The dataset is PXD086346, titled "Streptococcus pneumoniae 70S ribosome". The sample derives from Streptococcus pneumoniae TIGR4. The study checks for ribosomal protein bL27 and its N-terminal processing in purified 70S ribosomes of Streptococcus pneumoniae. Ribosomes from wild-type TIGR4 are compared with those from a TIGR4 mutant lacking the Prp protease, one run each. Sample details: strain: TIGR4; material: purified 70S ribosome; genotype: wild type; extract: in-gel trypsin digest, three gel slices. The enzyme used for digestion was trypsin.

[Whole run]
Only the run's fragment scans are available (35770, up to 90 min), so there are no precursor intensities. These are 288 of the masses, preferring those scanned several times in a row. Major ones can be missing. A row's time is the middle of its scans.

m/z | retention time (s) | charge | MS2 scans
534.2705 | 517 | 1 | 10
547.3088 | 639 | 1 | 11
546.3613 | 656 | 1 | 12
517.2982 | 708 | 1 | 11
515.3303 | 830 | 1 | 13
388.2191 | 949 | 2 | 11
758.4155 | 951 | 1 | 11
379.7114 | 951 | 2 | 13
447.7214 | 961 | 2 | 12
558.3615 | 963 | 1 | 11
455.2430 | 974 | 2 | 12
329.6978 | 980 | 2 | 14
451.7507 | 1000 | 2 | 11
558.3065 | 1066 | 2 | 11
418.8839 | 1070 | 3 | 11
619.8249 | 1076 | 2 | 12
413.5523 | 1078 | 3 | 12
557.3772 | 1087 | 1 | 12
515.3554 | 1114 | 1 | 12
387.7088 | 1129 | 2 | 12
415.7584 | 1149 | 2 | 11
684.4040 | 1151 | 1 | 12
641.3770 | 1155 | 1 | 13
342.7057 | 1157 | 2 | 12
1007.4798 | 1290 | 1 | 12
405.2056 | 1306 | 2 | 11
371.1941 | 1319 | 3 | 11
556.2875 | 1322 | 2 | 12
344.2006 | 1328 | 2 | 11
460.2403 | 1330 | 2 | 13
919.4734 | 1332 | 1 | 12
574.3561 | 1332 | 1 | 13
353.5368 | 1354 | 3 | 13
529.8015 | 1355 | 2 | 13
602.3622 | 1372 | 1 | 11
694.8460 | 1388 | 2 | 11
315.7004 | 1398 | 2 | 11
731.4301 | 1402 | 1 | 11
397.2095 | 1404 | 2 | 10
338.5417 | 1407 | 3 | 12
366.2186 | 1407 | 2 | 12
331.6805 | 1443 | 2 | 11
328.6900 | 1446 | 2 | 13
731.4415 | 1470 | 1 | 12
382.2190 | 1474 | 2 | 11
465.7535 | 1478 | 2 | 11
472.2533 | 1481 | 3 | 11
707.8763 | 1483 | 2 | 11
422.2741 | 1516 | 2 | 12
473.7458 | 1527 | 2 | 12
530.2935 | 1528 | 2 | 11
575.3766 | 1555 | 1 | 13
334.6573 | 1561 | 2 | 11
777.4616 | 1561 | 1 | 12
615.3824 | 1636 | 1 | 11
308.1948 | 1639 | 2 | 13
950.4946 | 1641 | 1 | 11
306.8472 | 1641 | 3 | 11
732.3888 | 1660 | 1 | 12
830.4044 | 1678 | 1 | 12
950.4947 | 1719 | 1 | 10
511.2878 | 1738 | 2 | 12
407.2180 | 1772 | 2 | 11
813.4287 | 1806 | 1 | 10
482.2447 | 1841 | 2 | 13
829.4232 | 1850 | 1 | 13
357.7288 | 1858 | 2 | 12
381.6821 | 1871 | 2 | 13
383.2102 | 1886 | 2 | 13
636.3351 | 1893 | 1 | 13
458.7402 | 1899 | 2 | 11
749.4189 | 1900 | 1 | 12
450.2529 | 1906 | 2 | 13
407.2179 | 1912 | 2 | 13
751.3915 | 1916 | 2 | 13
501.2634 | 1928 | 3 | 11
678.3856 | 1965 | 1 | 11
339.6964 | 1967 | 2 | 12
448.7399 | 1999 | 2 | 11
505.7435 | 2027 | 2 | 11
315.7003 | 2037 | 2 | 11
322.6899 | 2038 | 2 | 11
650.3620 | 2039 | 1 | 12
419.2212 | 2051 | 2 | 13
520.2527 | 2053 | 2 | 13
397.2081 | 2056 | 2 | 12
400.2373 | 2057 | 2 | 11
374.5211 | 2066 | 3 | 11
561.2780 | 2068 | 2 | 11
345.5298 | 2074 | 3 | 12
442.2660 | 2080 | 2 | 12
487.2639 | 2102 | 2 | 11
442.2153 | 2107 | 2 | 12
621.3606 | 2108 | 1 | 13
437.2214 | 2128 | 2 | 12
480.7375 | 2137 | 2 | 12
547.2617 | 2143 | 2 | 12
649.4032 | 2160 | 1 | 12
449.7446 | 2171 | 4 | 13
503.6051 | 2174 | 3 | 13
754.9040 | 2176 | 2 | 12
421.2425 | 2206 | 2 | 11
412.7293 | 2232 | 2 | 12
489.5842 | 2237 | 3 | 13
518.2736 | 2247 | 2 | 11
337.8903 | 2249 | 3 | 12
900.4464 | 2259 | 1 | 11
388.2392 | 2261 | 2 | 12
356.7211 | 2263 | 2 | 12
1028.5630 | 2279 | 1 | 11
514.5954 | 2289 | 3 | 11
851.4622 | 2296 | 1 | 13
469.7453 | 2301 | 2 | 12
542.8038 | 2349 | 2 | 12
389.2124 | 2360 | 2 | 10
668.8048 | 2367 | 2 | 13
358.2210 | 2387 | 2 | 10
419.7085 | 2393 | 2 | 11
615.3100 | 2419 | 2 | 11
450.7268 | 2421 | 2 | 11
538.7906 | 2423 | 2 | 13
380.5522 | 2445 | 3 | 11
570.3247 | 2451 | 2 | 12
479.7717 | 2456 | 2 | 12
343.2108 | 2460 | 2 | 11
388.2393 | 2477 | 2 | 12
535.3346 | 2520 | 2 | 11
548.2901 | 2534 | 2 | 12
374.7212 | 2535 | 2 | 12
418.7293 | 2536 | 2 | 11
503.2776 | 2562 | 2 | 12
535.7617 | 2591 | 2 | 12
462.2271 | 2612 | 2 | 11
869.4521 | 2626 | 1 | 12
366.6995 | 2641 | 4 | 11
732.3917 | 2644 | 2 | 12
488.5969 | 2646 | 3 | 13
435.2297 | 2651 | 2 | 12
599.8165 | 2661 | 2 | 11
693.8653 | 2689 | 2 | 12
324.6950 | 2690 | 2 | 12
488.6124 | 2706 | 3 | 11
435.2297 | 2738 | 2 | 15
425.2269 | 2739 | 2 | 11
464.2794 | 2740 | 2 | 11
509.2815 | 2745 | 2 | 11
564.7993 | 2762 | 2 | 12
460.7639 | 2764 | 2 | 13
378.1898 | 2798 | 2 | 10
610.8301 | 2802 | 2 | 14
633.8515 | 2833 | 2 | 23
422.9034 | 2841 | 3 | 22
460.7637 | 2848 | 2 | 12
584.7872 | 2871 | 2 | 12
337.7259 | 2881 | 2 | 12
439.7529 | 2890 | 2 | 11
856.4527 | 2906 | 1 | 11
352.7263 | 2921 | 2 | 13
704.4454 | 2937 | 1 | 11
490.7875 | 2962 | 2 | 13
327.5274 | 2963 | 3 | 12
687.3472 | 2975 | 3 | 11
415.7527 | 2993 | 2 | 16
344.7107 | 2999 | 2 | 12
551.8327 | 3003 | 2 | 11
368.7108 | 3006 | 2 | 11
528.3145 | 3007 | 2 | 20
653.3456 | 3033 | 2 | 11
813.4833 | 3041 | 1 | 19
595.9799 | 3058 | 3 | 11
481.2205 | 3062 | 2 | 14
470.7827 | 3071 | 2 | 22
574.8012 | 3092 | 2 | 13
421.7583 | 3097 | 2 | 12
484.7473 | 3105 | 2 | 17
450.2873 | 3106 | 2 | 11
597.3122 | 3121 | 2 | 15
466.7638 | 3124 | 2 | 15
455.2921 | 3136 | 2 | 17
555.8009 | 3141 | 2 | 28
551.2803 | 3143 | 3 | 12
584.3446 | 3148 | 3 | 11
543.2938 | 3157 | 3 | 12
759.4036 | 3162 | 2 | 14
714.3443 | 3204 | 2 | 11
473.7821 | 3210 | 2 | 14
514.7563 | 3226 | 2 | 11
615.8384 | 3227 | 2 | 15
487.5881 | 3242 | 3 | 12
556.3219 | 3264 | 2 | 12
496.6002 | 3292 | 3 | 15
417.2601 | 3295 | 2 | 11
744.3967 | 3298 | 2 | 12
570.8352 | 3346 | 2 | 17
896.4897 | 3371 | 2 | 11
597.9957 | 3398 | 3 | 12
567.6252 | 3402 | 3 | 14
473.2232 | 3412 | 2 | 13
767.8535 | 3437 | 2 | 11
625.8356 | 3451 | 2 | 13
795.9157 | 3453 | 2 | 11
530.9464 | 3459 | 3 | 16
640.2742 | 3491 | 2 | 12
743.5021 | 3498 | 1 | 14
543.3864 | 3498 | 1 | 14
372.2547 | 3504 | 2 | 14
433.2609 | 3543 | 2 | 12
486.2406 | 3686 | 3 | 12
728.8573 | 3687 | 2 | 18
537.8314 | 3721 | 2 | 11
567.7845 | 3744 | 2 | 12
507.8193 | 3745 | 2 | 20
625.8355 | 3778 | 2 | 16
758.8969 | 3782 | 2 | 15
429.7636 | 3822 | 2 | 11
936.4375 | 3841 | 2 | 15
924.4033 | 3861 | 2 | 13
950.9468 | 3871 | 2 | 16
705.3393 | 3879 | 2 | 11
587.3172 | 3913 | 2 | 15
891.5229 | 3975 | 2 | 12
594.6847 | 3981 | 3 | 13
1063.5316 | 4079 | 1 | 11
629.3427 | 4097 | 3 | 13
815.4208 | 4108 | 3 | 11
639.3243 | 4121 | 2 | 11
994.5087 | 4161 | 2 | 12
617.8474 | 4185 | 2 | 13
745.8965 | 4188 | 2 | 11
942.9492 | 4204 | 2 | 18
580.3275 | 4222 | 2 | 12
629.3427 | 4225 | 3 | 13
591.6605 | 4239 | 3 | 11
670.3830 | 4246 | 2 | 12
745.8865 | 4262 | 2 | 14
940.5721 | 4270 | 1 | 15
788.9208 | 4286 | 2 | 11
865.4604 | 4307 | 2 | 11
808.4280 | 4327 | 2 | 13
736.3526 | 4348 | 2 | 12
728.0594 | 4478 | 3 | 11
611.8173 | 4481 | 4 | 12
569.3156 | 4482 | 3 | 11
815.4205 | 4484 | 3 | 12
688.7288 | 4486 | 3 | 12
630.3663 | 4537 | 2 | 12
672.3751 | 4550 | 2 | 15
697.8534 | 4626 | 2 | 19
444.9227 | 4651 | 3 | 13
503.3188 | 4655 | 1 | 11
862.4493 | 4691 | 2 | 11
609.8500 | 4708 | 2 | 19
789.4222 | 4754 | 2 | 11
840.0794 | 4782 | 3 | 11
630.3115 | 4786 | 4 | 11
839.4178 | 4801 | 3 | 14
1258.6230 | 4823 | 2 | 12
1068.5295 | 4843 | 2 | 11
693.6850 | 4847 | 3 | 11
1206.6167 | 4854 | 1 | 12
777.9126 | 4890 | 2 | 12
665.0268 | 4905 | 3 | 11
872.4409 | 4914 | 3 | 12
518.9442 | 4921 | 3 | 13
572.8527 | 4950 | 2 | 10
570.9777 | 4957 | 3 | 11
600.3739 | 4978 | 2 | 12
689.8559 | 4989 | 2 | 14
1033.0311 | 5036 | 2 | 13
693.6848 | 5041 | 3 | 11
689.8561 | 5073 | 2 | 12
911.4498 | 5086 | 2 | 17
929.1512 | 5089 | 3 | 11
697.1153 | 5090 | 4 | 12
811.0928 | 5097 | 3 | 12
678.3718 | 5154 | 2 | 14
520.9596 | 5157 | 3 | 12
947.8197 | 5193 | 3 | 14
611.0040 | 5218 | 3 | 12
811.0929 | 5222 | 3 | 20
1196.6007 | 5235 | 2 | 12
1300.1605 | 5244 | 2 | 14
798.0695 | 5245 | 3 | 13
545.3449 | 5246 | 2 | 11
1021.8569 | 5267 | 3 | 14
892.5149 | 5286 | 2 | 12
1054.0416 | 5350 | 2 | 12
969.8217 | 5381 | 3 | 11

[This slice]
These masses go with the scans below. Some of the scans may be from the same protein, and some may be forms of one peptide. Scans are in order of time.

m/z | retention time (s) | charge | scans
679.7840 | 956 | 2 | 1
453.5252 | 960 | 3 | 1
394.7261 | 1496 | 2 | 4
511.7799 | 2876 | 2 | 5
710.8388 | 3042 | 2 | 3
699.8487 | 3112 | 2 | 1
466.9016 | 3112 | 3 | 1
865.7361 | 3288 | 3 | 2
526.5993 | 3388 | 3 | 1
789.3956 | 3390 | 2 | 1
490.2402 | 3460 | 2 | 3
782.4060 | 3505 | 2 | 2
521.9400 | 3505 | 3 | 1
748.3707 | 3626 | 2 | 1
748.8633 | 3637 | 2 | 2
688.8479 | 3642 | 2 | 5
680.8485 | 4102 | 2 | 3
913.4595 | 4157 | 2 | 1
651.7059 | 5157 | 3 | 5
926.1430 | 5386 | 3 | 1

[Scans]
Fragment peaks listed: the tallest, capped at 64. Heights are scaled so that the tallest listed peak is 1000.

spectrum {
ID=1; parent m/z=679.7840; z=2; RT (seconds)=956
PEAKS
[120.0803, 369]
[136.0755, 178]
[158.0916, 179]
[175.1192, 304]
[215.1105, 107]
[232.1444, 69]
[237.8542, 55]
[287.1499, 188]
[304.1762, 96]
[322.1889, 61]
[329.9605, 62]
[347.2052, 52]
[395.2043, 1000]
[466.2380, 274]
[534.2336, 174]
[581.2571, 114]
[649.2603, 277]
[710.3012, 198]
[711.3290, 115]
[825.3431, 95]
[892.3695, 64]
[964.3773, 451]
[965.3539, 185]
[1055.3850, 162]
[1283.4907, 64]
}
Best candidate: FRDDDEADYGR
Confidence in the match: very strong
Other possibilities: none in contention
Source protein: Regulatory protein MsrR (SP_1368, A0A0H2UQH2)
Peak labels:
y3 395.2043
b8 964.3773
F immonium 120.0803
y1 175.1192
b5 649.2603
y6 710.3012
b2-17 287.1499
y1-17 158.0916
Y immonium 136.0755
b4 534.2336
y9 1055.3850
y5 581.2571
y2-17 215.1105
b2 304.1762
y7 825.3431
y2 232.1444

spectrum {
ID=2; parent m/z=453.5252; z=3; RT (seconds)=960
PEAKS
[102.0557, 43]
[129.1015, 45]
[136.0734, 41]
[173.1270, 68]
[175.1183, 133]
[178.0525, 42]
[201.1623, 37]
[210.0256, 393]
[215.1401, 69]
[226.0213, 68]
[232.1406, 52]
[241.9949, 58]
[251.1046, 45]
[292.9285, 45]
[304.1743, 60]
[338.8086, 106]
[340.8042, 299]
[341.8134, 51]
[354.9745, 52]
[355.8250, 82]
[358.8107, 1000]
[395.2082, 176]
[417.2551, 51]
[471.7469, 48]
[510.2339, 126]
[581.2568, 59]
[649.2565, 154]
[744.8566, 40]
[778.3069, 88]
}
Same neutral mass as scan 1, at another charge and at about the same time. The peaks in common include that scan's b2, b5, y1, y2, y3 and y5.
Best candidate: FRDDDEADYGR
Confidence in the match: very strong
Other possibilities: none in contention
Source protein: Regulatory protein MsrR (SP_1368, A0A0H2UQH2)
Peak labels:
y3 395.2082
b5 649.2565
y1 175.1183
y4 510.2339
b6 778.3069
b2 304.1743
y5 581.2568
y2 232.1406
E immonium 102.0557
Y immonium 136.0734

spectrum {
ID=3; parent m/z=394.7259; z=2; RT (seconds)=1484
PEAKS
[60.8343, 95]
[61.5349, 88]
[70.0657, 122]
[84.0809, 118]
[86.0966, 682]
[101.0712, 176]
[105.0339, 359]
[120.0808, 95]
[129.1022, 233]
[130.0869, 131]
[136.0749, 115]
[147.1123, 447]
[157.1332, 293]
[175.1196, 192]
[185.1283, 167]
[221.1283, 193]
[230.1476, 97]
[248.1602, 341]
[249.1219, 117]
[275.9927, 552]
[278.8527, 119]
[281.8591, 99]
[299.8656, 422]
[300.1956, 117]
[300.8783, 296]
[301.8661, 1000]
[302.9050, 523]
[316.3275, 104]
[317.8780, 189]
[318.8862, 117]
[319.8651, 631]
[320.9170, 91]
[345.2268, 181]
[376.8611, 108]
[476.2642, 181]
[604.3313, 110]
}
Best candidate: LAQMGLR
Confidence in the match: strong
Other possibilities: none in contention
Source protein: Regulatory protein MsrR (SP_1368, A0A0H2UQH2)
Peak labels:
L/I immonium 86.0966
a2 157.1332
y1 175.1196
y3 345.2268
y4 476.2642
Q immonium 101.0712
b2 185.1283
y5 604.3313

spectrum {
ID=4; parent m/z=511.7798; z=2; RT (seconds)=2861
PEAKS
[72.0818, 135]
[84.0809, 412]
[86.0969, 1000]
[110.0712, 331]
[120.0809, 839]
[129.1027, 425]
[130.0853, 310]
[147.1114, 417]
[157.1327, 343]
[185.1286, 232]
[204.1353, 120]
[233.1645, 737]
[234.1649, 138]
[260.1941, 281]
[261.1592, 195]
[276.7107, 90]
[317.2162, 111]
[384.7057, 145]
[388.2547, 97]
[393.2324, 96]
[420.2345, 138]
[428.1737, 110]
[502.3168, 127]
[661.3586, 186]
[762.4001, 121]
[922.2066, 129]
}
Best candidate: LFTGSEALGK
Confidence in the match: very strong
Other possibilities: none in contention
Source protein: Regulatory protein MsrR (SP_1368, A0A0H2UQH2)
Peak labels:
L/I immonium 86.0969
F immonium 120.0809
a2 233.1645
y1-18 129.1027
y1 147.1114
K-17 immonium 84.0809
AL-28 internal 157.1327
y1-17 130.0853
AL internal 185.1286
b2 261.1592
y7 661.3586
y8 762.4001
y2 204.1353
y3 317.2162
y4 388.2547

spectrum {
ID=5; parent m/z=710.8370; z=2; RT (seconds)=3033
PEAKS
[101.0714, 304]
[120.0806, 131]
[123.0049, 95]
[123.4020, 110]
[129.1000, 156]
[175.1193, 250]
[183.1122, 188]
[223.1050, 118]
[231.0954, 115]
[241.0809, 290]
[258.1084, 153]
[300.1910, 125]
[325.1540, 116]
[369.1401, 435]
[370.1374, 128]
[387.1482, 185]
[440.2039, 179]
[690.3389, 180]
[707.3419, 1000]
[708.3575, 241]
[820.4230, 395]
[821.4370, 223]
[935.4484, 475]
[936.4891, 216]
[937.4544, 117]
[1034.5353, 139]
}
Best candidate: EEQVDLPSYANR
Confidence in the match: strong
Other possibilities: none in contention
Source protein: Regulatory protein MsrR (SP_1368, A0A0H2UQH2)
Peak labels:
y6 707.3419
y8 935.4484
b3-18 369.1401
y7 820.4230
Q immonium 101.0714
b2-18 241.0809
y1 175.1193
b3 387.1482
EQ internal 258.1084
y9 1034.5353
a2 231.0954

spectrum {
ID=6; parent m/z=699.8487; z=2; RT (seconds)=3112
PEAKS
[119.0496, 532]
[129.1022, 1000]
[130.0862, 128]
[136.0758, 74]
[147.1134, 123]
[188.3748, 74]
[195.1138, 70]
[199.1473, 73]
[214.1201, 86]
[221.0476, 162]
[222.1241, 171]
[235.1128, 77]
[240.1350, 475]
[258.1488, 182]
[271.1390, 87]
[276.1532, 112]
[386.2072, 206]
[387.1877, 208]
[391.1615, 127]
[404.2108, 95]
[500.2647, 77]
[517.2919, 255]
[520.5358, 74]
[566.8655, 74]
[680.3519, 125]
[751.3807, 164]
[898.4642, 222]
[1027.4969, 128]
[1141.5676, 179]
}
Best candidate: EKNEFAYLQEK
Confidence in the match: very strong
Other possibilities: none in contention
Source protein: Regulatory protein MsrR (SP_1368, A0A0H2UQH2)
Peak labels:
y1-18 129.1022
b2-18 240.1350
y4 517.2919
y7 898.4642
y3-17 387.1877
y3-18 386.2072
b2 258.1488
y9 1141.5676
y6 751.3807
y1-17 130.0862
y8 1027.4969
y5 680.3519
y1 147.1134
y2 276.1532
y3 404.2108
y4-17 500.2647
Y immonium 136.0758

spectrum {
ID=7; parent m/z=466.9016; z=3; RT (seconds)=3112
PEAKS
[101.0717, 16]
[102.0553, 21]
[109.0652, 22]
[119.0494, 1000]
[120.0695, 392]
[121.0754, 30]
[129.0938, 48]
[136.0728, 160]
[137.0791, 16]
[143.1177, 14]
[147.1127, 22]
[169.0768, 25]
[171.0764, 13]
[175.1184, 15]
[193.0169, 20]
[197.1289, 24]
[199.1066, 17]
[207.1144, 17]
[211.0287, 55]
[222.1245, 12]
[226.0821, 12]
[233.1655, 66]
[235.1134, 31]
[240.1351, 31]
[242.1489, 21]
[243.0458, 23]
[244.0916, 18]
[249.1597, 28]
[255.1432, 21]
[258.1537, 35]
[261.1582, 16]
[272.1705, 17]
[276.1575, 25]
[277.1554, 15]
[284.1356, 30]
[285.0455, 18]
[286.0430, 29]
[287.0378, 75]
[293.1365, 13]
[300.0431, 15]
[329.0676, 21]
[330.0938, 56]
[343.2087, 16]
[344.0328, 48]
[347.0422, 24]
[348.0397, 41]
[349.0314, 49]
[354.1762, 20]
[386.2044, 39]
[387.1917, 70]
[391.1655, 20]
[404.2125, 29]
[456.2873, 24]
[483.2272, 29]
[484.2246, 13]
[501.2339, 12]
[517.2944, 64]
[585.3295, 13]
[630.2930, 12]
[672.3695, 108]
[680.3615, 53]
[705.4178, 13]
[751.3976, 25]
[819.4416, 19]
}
Same neutral mass as scan 6, at another charge and at about the same time. The peaks in common include that scan's y1, y2, y3, y4, y5 and y6.
Best candidate: EKNEFAYLQEK
Confidence in the match: very strong
Other possibilities: none in contention
Source protein: Regulatory protein MsrR (SP_1368, A0A0H2UQH2)
Peak labels:
Y immonium 136.0728
y3-17 387.1917
y4 517.2944
y5 680.3615
y3-18 386.2044
b2-18 240.1351
b4-18 483.2272
y3 404.2125
y6 751.3976
y2 276.1575
y1 147.1127
a1 102.0553
b3-18 354.1762
Q immonium 101.0717
b4 501.2339
b5-18 630.2930

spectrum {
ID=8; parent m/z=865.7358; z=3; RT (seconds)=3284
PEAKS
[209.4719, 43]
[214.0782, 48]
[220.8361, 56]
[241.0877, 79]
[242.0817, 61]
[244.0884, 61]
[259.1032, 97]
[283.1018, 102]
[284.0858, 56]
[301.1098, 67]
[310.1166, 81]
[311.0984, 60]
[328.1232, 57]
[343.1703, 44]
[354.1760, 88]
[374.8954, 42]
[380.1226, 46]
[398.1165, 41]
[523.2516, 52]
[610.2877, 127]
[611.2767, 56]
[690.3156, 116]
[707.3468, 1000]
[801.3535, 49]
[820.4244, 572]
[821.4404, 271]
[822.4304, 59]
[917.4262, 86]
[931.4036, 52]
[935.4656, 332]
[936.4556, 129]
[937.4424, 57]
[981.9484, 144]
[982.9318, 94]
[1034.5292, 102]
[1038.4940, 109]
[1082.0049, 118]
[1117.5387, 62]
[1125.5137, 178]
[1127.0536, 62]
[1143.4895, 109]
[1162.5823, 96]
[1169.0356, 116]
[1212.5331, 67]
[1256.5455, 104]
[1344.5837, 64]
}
Compared with scan 5, this peptide measures about 1174.53 Da heavier. Recurring here: scan 5's y6, y7, y8 and y9.
Best candidate: GNSSSSLEQEREEQVDLPSYANR
Confidence in the match: very strong
Other possibilities: none in contention
Source protein: Regulatory protein MsrR (SP_1368, A0A0H2UQH2)
Peak labels:
y6 707.3468
y7 820.4244
y8 935.4656
y19^2+ 1125.5137
y16^2+ 981.9484
y5 610.2877
y18^2+ 1082.0049
y20^2+ 1169.0356
y6-17 690.3156
y17^2+ 1038.4940
y9 1034.5292
b3 259.1032
y10 1162.5823
y6^2+ 354.1760
y15^2+ 917.4262
b3-18 241.0877
y21^2+ 1212.5331
b3-17 242.0817
b4-18 328.1232
y4 523.2516
y3-17 343.1703

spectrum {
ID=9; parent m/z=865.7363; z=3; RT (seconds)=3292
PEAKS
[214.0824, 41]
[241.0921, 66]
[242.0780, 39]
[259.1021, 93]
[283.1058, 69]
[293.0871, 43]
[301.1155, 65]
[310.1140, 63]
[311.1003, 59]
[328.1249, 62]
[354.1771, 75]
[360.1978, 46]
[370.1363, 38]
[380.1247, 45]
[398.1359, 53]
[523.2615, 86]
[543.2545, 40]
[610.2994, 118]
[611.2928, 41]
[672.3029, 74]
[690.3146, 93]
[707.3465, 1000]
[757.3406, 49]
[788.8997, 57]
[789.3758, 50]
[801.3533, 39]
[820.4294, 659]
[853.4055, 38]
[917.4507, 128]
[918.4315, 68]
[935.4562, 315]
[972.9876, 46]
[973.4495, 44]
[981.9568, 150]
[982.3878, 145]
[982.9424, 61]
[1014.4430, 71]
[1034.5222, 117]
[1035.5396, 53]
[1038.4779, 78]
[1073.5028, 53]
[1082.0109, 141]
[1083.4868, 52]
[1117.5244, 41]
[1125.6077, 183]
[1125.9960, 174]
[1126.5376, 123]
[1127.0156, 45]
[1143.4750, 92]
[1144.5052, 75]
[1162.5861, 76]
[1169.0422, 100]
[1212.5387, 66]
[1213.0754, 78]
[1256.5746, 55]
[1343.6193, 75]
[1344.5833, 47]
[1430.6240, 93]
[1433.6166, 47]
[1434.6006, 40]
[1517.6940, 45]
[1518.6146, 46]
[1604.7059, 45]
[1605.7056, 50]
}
The same precursor as scan 8 and at about the same time. Shared peaks include scan 8's y6^2+, y7, y8, y9, y10, y16^2+, y18^2+ and y20^2+.
Best candidate: GNSSSSLEQEREEQVDLPSYANR
Confidence in the match: very strong
Other possibilities: none in contention
Source protein: Regulatory protein MsrR (SP_1368, A0A0H2UQH2)
Peak labels:
y6 707.3465
y7 820.4294
y8 935.4562
y16^2+ 981.9568
y18^2+ 1082.0109
y15^2+ 917.4507
y5 610.2994
y9 1034.5222
y20^2+ 1169.0422
y6-17 690.3146
b3 259.1021
y4 523.2615
y10 1162.5861
y6^2+ 354.1771
y8-17 918.4315
b3-18 241.0921
b4-18 328.1249
y13^2+ 788.8997
y18-17^2+ 1073.5028
b13 1433.6166
y3 360.1978
y16-17^2+ 973.4495
EQER internal 543.2545
b3-17 242.0780
y14^2+ 853.4055

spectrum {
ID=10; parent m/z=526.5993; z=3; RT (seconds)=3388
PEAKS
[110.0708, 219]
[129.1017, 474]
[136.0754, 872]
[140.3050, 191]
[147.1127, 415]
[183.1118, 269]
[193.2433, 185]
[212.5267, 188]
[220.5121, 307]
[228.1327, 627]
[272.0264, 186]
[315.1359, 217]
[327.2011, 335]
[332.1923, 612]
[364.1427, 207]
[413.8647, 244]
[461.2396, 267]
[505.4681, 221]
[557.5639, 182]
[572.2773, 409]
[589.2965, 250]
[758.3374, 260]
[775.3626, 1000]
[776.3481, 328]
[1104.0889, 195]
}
Best candidate: LNVAYELGEQEGQK
Confidence in the match: very strong
Other possibilities: none in contention
Source protein: Regulatory protein MsrR (SP_1368, A0A0H2UQH2)
Peak labels:
y7 775.3626
Y immonium 136.0754
b2 228.1327
y3 332.1923
y1-18 129.1017
y1 147.1127
y5-17 572.2773
b3 327.2011
y4 461.2396
y7-17 758.3374
y5 589.2965

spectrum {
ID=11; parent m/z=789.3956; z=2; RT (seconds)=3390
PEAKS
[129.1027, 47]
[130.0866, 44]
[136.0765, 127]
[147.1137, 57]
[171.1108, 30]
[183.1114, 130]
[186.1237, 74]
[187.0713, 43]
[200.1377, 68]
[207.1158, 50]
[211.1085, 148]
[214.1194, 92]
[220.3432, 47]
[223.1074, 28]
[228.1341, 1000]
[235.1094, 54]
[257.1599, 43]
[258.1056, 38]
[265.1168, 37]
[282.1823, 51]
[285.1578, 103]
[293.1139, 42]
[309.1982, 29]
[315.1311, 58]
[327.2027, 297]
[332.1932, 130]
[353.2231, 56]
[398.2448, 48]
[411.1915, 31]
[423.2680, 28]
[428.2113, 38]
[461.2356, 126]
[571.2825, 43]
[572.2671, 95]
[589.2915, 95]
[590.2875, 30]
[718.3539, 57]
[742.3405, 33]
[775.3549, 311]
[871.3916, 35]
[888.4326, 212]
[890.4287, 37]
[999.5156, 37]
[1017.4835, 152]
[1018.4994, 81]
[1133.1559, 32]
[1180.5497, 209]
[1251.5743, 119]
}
Same neutral mass as scan 10, at another charge and at about the same time. The peaks in common include scan 10's b2, b3, y1, y3, y4, y5 and y7.
Best candidate: LNVAYELGEQEGQK
Confidence in the match: very strong
Other possibilities: none in contention
Source protein: Regulatory protein MsrR (SP_1368, A0A0H2UQH2)
Peak labels:
b2 228.1341
y7 775.3549
b3 327.2027
y8 888.4326
y10 1180.5497
y9 1017.4835
b2-17 211.1085
y3 332.1932
Y immonium 136.0765
y4 461.2356
y11 1251.5743
NVA internal 285.1578
y5 589.2915
y5-17 572.2671
NV internal 214.1194
NV-28 internal 186.1237
a2 200.1377
GEQ internal 315.1311
y1 147.1137
AY internal 235.1094
b4 398.2448
y1-18 129.1027
y1-17 130.0866
y2-18 257.1599
GE internal 187.0713
y5-18 571.2825
YE internal 293.1139
LGEQ internal 428.2113
YE-28 internal 265.1168
VA internal 171.1108
b3-18 309.1982

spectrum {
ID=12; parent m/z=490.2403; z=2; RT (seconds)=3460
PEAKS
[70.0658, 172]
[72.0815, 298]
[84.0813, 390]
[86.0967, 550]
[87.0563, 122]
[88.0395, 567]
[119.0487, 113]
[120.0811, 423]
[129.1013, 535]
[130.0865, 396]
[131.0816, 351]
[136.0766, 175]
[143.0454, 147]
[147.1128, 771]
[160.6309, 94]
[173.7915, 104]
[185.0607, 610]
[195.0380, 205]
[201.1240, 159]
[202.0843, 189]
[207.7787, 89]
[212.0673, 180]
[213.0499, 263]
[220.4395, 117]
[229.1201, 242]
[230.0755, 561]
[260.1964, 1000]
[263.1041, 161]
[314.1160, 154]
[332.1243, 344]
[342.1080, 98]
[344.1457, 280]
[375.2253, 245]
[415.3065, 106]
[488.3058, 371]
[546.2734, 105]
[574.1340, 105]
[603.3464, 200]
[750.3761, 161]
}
Best candidate: DNFDLDIK
Confidence in the match: very strong
Other possibilities: none in contention
Source protein: Regulatory protein MsrR (SP_1368, A0A0H2UQH2)
Peak labels:
y2 260.1964
y1 147.1128
a1 88.0395
b2 230.0755
L/I immonium 86.0967
y1-18 129.1013
F immonium 120.0811
y1-17 130.0865
K-17 immonium 84.0813
y4 488.3058
DLD internal 344.1457
b2-17 213.0499
y3 375.2253
DL internal 229.1201
y5 603.3464
a2 202.0843
b2-18 212.0673
FD internal 263.1041
DL-28 internal 201.1240
N immonium 87.0563

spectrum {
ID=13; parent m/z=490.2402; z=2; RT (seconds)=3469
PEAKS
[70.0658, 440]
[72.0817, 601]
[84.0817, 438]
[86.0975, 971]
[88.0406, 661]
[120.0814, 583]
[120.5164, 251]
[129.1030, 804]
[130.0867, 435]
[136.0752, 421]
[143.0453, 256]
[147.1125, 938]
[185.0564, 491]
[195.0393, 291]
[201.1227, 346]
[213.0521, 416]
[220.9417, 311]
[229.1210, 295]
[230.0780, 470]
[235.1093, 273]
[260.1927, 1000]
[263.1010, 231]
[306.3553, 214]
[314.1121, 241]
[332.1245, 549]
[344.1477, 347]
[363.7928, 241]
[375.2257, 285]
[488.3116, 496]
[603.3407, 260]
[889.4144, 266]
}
Same precursor as scan 12 and at about the same time. The peaks in common include scan 12's b2, y1, y2, y3, y4 and y5.
Best candidate: DNFDLDIK
Confidence in the match: very strong
Other possibilities: none in contention
Source protein: Regulatory protein MsrR (SP_1368, A0A0H2UQH2)
Peak labels:
y2 260.1927
L/I immonium 86.0975
y1 147.1125
y1-18 129.1030
a1 88.0406
F immonium 120.0814
y4 488.3116
b2 230.0780
K-17 immonium 84.0817
y1-17 130.0867
b2-17 213.0521
DLD internal 344.1477
DL-28 internal 201.1227
DL internal 229.1210
y3 375.2257
y5 603.3407

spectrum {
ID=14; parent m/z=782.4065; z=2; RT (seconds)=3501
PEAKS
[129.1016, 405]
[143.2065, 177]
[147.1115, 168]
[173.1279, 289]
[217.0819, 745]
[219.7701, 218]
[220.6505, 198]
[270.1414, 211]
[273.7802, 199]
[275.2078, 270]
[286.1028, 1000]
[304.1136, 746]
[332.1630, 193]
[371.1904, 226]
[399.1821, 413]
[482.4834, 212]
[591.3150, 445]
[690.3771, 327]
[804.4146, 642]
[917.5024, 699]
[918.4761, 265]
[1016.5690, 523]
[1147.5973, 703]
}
Best candidate: TDSIMVLNVGGSDKK
Confidence in the match: very strong
Other possibilities: none in contention
Source protein: Regulatory protein MsrR (SP_1368, A0A0H2UQH2)
Peak labels:
b3-18 286.1028
b3 304.1136
b2 217.0819
y11 1147.5973
y9 917.5024
y8 804.4146
y10 1016.5690
y6 591.3150
b4-18 399.1821
y1-18 129.1016
y7 690.3771
y2 275.2078
SIM internal 332.1630
y1 147.1115

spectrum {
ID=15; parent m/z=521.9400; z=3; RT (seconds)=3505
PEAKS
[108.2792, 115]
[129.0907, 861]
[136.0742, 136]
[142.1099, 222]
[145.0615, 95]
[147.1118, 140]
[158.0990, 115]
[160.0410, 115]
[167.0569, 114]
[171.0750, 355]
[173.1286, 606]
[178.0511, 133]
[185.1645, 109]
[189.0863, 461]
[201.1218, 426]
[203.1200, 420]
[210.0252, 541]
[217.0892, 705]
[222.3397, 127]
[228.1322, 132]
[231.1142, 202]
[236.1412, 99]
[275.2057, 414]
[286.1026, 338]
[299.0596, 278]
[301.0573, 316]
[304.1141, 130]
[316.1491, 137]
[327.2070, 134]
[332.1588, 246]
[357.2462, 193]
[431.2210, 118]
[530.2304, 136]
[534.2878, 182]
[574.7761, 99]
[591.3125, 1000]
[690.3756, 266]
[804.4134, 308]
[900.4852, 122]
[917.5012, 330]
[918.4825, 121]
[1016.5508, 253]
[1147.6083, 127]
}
Same neutral mass as scan 14, at another charge and at about the same time. Shared peaks include that scan's b3, y1, y2, y6, y7, y8, y9 and y11.
Best candidate: TDSIMVLNVGGSDKK
Confidence in the match: very strong
Other possibilities: none in contention
Source protein: Regulatory protein MsrR (SP_1368, A0A0H2UQH2)
Peak labels:
y6 591.3125
a2 189.0863
y2 275.2057
b3-18 286.1026
y9 917.5012
y8 804.4134
y7 690.3756
y5 534.2878
y1 147.1118
DSI internal 316.1491
b5-18 530.2304
b3 304.1141
y11 1147.6083
y9-17 900.4852

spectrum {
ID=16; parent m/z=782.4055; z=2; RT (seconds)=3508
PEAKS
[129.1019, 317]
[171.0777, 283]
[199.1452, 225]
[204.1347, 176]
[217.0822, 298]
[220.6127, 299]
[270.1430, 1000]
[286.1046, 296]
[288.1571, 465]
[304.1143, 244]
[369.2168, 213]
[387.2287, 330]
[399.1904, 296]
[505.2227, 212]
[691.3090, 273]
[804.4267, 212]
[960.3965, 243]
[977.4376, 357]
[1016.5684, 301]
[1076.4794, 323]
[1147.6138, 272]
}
Same neutral mass as scan 15, in a different charge state and at about the same time. The peaks in common include scan 15's b3, y8 and y11.
Best candidate: TDSIMVLNVGGSDKK
Confidence in the match: strong
Other possibilities: none in contention
Source protein: Regulatory protein MsrR (SP_1368, A0A0H2UQH2)
Peak labels:
y1-18 129.1019
y10 1016.5684
b2 217.0822
b4-18 399.1904
b3-18 286.1046
y11 1147.6138
b3 304.1143
y8 804.4267
Likely also present: TSVVVVGTQWGDEGK [z=2] - y2 204.1347, b3 288.1571, y5 505.2227, y6 691.3090, y9 977.4376

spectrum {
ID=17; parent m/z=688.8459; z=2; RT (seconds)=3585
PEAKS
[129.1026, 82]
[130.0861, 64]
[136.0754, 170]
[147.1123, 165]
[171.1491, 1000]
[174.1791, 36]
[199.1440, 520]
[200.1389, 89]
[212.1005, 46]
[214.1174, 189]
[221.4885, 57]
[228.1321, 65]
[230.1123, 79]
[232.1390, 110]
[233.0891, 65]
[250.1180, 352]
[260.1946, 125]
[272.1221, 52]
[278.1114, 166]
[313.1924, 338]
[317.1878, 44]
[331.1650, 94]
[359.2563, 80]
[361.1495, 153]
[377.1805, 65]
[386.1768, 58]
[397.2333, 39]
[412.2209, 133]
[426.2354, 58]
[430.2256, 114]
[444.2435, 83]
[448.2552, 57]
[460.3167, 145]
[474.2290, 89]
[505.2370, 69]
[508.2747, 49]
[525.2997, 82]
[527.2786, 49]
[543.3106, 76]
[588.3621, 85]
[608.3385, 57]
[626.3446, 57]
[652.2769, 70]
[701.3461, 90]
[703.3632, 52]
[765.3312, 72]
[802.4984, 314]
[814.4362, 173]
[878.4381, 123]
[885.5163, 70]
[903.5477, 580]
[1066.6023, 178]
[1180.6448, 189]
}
Best candidate: DGVNILIM(ox)GTDGR
Confidence in the match: strong
Other possibilities: none in contention
Source protein: Regulatory protein MsrR (SP_1368, A0A0H2UQH2)
Peak labels:
y8-64 814.4362
y8 878.4381
y2 232.1390
y6 652.2769
y5 505.2370
b3 272.1221

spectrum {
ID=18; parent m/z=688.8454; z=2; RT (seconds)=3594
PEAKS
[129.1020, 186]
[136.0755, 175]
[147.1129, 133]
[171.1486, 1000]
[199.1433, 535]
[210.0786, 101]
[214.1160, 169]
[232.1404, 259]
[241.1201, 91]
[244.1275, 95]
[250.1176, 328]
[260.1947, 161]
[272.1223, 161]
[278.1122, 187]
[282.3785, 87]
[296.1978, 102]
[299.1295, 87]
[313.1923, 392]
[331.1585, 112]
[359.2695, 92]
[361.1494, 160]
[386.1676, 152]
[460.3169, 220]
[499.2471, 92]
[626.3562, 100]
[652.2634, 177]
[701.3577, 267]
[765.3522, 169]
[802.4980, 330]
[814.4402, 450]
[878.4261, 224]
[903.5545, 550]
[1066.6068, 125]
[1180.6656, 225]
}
Same precursor as scan 17 and at about the same time. Shared peaks include scan 17's b3, y2, y6 and y8.
Best candidate: DGVNILIM(ox)GTDGR
Confidence in the match: very strong
Other possibilities: none in contention
Source protein: Regulatory protein MsrR (SP_1368, A0A0H2UQH2)
Peak labels:
y8-64 814.4402
y7-64 701.3577
y2 232.1404
y8 878.4261
y6 652.2634
y7 765.3522
b3 272.1223
b4 386.1676
a3 244.1275
b5 499.2471

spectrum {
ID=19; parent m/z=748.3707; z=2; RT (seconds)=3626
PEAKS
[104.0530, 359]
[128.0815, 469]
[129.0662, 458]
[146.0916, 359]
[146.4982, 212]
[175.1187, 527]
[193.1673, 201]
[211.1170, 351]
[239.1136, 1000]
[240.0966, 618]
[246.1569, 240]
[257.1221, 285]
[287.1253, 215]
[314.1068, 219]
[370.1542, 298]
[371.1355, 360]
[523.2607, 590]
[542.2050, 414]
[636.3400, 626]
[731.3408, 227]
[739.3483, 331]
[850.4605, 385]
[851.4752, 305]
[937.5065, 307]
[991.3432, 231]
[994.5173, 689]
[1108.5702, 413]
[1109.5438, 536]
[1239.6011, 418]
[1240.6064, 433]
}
Best candidate: QQMNGSTLLNYAR
Confidence in the match: very strong
Other possibilities: none in contention
Source protein: Regulatory protein MsrR (SP_1368, A0A0H2UQH2)
Peak labels:
b2-18 239.1136
y9 994.5173
y5 636.3400
b2-17 240.0966
y4 523.2607
y1 175.1187
y11 iso1 1240.6064
y11 1239.6011
b5-17 542.2050
y10 1108.5702
b3-17 371.1355
M immonium 104.0530
y8 937.5065
b3-18 370.1542
b2 257.1221
y2 246.1569

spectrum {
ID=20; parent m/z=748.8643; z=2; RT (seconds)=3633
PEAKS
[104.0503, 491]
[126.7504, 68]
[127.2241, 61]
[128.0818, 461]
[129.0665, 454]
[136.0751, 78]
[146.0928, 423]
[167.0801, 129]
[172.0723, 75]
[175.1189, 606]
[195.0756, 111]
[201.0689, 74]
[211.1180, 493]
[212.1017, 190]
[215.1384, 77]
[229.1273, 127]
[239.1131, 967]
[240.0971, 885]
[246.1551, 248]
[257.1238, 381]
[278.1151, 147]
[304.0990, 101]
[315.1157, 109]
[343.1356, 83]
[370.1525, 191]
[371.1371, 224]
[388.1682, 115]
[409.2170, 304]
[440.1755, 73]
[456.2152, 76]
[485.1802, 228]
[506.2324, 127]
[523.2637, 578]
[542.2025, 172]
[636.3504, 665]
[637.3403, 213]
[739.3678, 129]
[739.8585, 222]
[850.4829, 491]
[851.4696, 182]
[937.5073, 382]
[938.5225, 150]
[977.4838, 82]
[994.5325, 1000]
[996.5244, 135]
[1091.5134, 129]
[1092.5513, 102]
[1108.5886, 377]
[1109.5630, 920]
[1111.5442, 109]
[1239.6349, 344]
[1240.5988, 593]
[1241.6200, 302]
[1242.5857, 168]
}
Compared with scan 19, this peptide measures about 0.99 Da heavier. Recurring here: that scan's b2, y1, y2, y4, y5, y8 and y9. Moved by the same mass: scan 19's y10 to 1109.5630, y11 to 1240.5988.
Best candidate: QQMN(deam)GSTLLNYAR
Confidence in the match: strong
Other possibilities: none in contention
Source protein: Regulatory protein MsrR (SP_1368, A0A0H2UQH2)
Peak labels:
y9 994.5325
b2-18 239.1131
y10 1109.5630
b2-17 240.0971
y5 636.3504
y1 175.1189
y11 1240.5988
y4 523.2637
y7 850.4829
M immonium 104.0503
y8 937.5073
b2 257.1238
y3 409.2170
y2 246.1551
b4-18 485.1802
b3-17 371.1371
p-18^2+ 739.8585
b3-18 370.1525
b5-18 542.2025
NY internal 278.1151
y4-17 506.2324
a2 229.1273
b3 388.1682
y10-17 1092.5513
MN(deam)G internal 304.0990
Y immonium 136.0751
TL internal 215.1384

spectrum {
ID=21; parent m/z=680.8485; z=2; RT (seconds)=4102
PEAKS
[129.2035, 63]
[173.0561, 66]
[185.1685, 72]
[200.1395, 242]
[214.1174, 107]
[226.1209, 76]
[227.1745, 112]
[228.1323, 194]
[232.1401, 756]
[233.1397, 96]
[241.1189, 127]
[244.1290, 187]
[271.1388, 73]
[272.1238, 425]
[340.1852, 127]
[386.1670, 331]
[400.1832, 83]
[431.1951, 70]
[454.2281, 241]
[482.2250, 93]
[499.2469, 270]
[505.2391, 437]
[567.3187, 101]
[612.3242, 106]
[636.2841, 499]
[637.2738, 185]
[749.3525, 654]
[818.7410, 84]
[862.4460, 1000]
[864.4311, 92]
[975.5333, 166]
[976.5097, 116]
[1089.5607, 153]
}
Against scan 18, this peptide measures about 15.99 Da lighter. Shared peaks include scan 18's b3, b4, b5 and y2. Shifted by that mass: scan 18's y6 to 636.2841, y7 to 749.3525, y8 to 862.4460.
Best candidate: DGVNILIMGTDGR
Confidence in the match: very strong
Other possibilities: none in contention
Source protein: Regulatory protein MsrR (SP_1368, A0A0H2UQH2)
Peak labels:
y8 862.4460
y2 232.1401
y7 749.3525
y6 636.2841
y5 505.2391
b3 272.1238
b4 386.1670
b5 499.2469
NI-28 internal 200.1395
NI internal 228.1323
a3 244.1290
y9 975.5333
y10 1089.5607
IL internal 227.1745
VN internal 214.1174
b6 612.3242
b5-17 482.2250
GVN internal 271.1388
y4-17 431.1951
b2 173.0561

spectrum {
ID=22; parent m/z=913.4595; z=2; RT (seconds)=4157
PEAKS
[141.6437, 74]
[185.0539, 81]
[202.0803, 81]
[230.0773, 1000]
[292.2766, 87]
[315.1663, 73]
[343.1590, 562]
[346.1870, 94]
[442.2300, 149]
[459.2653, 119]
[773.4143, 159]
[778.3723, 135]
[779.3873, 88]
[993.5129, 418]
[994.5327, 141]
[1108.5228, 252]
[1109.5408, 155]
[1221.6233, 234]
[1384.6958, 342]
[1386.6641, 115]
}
Best candidate: DNLVYIDGYSQVINGR
Confidence in the match: very strong
Other possibilities: none in contention
Source protein: Regulatory protein MsrR (SP_1368, A0A0H2UQH2)
Peak labels:
b2 230.0773
b3 343.1590
y9 993.5129
y12 1384.6958
y10 1108.5228
y11 1221.6233
y7 773.4143
b4 442.2300
y4 459.2653
y3 346.1870
a2 202.0803
a3 315.1663

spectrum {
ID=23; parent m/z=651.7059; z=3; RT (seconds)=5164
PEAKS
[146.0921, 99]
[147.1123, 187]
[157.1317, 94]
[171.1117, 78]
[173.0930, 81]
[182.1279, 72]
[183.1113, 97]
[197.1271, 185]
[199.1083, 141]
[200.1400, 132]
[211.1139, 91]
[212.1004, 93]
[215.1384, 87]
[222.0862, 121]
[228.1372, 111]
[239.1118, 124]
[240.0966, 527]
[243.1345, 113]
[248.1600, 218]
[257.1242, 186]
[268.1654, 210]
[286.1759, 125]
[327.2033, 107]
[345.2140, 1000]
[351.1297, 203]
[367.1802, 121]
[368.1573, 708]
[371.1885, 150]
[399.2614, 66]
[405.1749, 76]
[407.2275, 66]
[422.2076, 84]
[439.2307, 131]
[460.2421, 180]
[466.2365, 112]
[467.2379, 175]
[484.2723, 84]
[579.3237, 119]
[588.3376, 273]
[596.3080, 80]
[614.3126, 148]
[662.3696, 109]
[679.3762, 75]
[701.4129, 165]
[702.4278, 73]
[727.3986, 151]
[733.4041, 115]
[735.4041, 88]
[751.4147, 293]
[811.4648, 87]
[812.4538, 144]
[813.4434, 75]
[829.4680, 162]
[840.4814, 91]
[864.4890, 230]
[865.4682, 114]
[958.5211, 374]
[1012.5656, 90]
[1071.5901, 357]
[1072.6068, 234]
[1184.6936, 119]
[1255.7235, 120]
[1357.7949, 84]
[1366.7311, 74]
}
Best candidate: QQQVLTAILEQIKDPTK
Confidence in the match: very strong
Other possibilities: none in contention
Source protein: Regulatory protein MsrR (SP_1368, A0A0H2UQH2)
Peak labels:
y3 345.2140
b3-17 368.1573
b2-17 240.0966
y8 958.5211
y9 1071.5901
b7-18 751.4147
y5 588.3376
b8-18 864.4890
y2 248.1600
LTA-18 internal 268.1654
y1 147.1123
b2 257.1242
LT-18 internal 197.1271
y4 460.2421
y6 701.4129
y7 829.4680
y7-17 812.4538
PT internal 199.1083
LTA internal 286.1759
b2-18 239.1118
y11 1255.7235
b5-18 579.3237
y10 1184.6936
b8-17 865.4682
LE internal 243.1345
b4-18 466.2365
y3-18 327.2033
y15-17^2+ 840.4814
LT internal 215.1384
y7-18 811.4648
ILEQ internal 484.2723
TA internal 173.0930
PT-28 internal 171.1117
LTAI internal 399.2614

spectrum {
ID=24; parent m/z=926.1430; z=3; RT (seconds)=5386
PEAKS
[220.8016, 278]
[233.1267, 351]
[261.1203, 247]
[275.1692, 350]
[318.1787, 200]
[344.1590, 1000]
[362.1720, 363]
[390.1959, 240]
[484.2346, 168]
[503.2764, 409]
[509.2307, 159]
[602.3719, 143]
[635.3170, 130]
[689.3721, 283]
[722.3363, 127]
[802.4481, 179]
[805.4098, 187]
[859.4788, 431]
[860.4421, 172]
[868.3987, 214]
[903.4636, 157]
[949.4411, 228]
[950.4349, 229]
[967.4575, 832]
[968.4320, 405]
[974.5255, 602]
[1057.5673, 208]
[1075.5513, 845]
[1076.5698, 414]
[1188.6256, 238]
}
Best candidate: VFAM(ox)TSTNVPYTFLLTN(deam)GLSVLDGAK
Confidence in the match: strong
Other possibilities: none in contention
Source protein: Regulatory protein MsrR (SP_1368, A0A0H2UQH2)
Peak labels:
y11 1075.5513
b9 967.4575
y10 974.5255
y9 859.4788
y5 503.2764
PY-28 internal 233.1267
y3 275.1692
y7 689.3721
PY internal 261.1203
y4 390.1959
y12 1188.6256
b9-17 950.4349
b9-18 949.4411
b8 868.3987
y11-18 1057.5673
b3 318.1787
y8 802.4481

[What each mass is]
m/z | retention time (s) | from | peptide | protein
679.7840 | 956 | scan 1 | FRDDDEADYGR | Regulatory protein MsrR (A0A0H2UQH2)
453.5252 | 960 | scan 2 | FRDDDEADYGR | Regulatory protein MsrR (A0A0H2UQH2)
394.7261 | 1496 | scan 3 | LAQMGLR | Regulatory protein MsrR (A0A0H2UQH2)
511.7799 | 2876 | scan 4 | LFTGSEALGK | Regulatory protein MsrR (A0A0H2UQH2)
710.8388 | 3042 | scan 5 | EEQVDLPSYANR | Regulatory protein MsrR (A0A0H2UQH2)
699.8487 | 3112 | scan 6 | EKNEFAYLQEK | Regulatory protein MsrR (A0A0H2UQH2)
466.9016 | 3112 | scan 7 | EKNEFAYLQEK | Regulatory protein MsrR (A0A0H2UQH2)
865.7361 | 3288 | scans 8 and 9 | GNSSSSLEQEREEQVDLPSYANR | Regulatory protein MsrR (A0A0H2UQH2)
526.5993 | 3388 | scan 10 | LNVAYELGEQEGQK | Regulatory protein MsrR (A0A0H2UQH2)
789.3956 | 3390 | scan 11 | LNVAYELGEQEGQK | Regulatory protein MsrR (A0A0H2UQH2)
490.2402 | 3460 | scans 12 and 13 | DNFDLDIK | Regulatory protein MsrR (A0A0H2UQH2)
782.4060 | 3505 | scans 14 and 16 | TDSIMVLNVGGSDKK | Regulatory protein MsrR (A0A0H2UQH2)
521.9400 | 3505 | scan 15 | TDSIMVLNVGGSDKK | Regulatory protein MsrR (A0A0H2UQH2)
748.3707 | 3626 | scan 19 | QQMNGSTLLNYAR | Regulatory protein MsrR (A0A0H2UQH2)
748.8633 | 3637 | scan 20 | QQMN(deam)GSTLLNYAR | Regulatory protein MsrR (A0A0H2UQH2)
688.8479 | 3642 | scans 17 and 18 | DGVNILIM(ox)GTDGR | Regulatory protein MsrR (A0A0H2UQH2)
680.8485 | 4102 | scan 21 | DGVNILIMGTDGR | Regulatory protein MsrR (A0A0H2UQH2)
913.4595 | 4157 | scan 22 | DNLVYIDGYSQVINGR | Regulatory protein MsrR (A0A0H2UQH2)
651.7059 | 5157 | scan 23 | QQQVLTAILEQIKDPTK | Regulatory protein MsrR (A0A0H2UQH2)
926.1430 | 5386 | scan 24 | VFAM(ox)TSTNVPYTFLLTN(deam)GLSVLDGAK | Regulatory protein MsrR (A0A0H2UQH2)

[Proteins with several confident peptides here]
- Scans 1, 2, 3, 4, 5, 6, 7, 8, 9, 10, 11, 12, 13, 14, 15, 16, 17, 18, 19, 20, 21, 22, 23 and 24: 14 peptides of Regulatory protein MsrR (SP_1368, A0A0H2UQH2). These scans cover residues 29-39, 45-67, 142-154, 164-178, 187-202, 209-222, 233-240, 302-325, 329-381 and 418-424 of its 424 residues.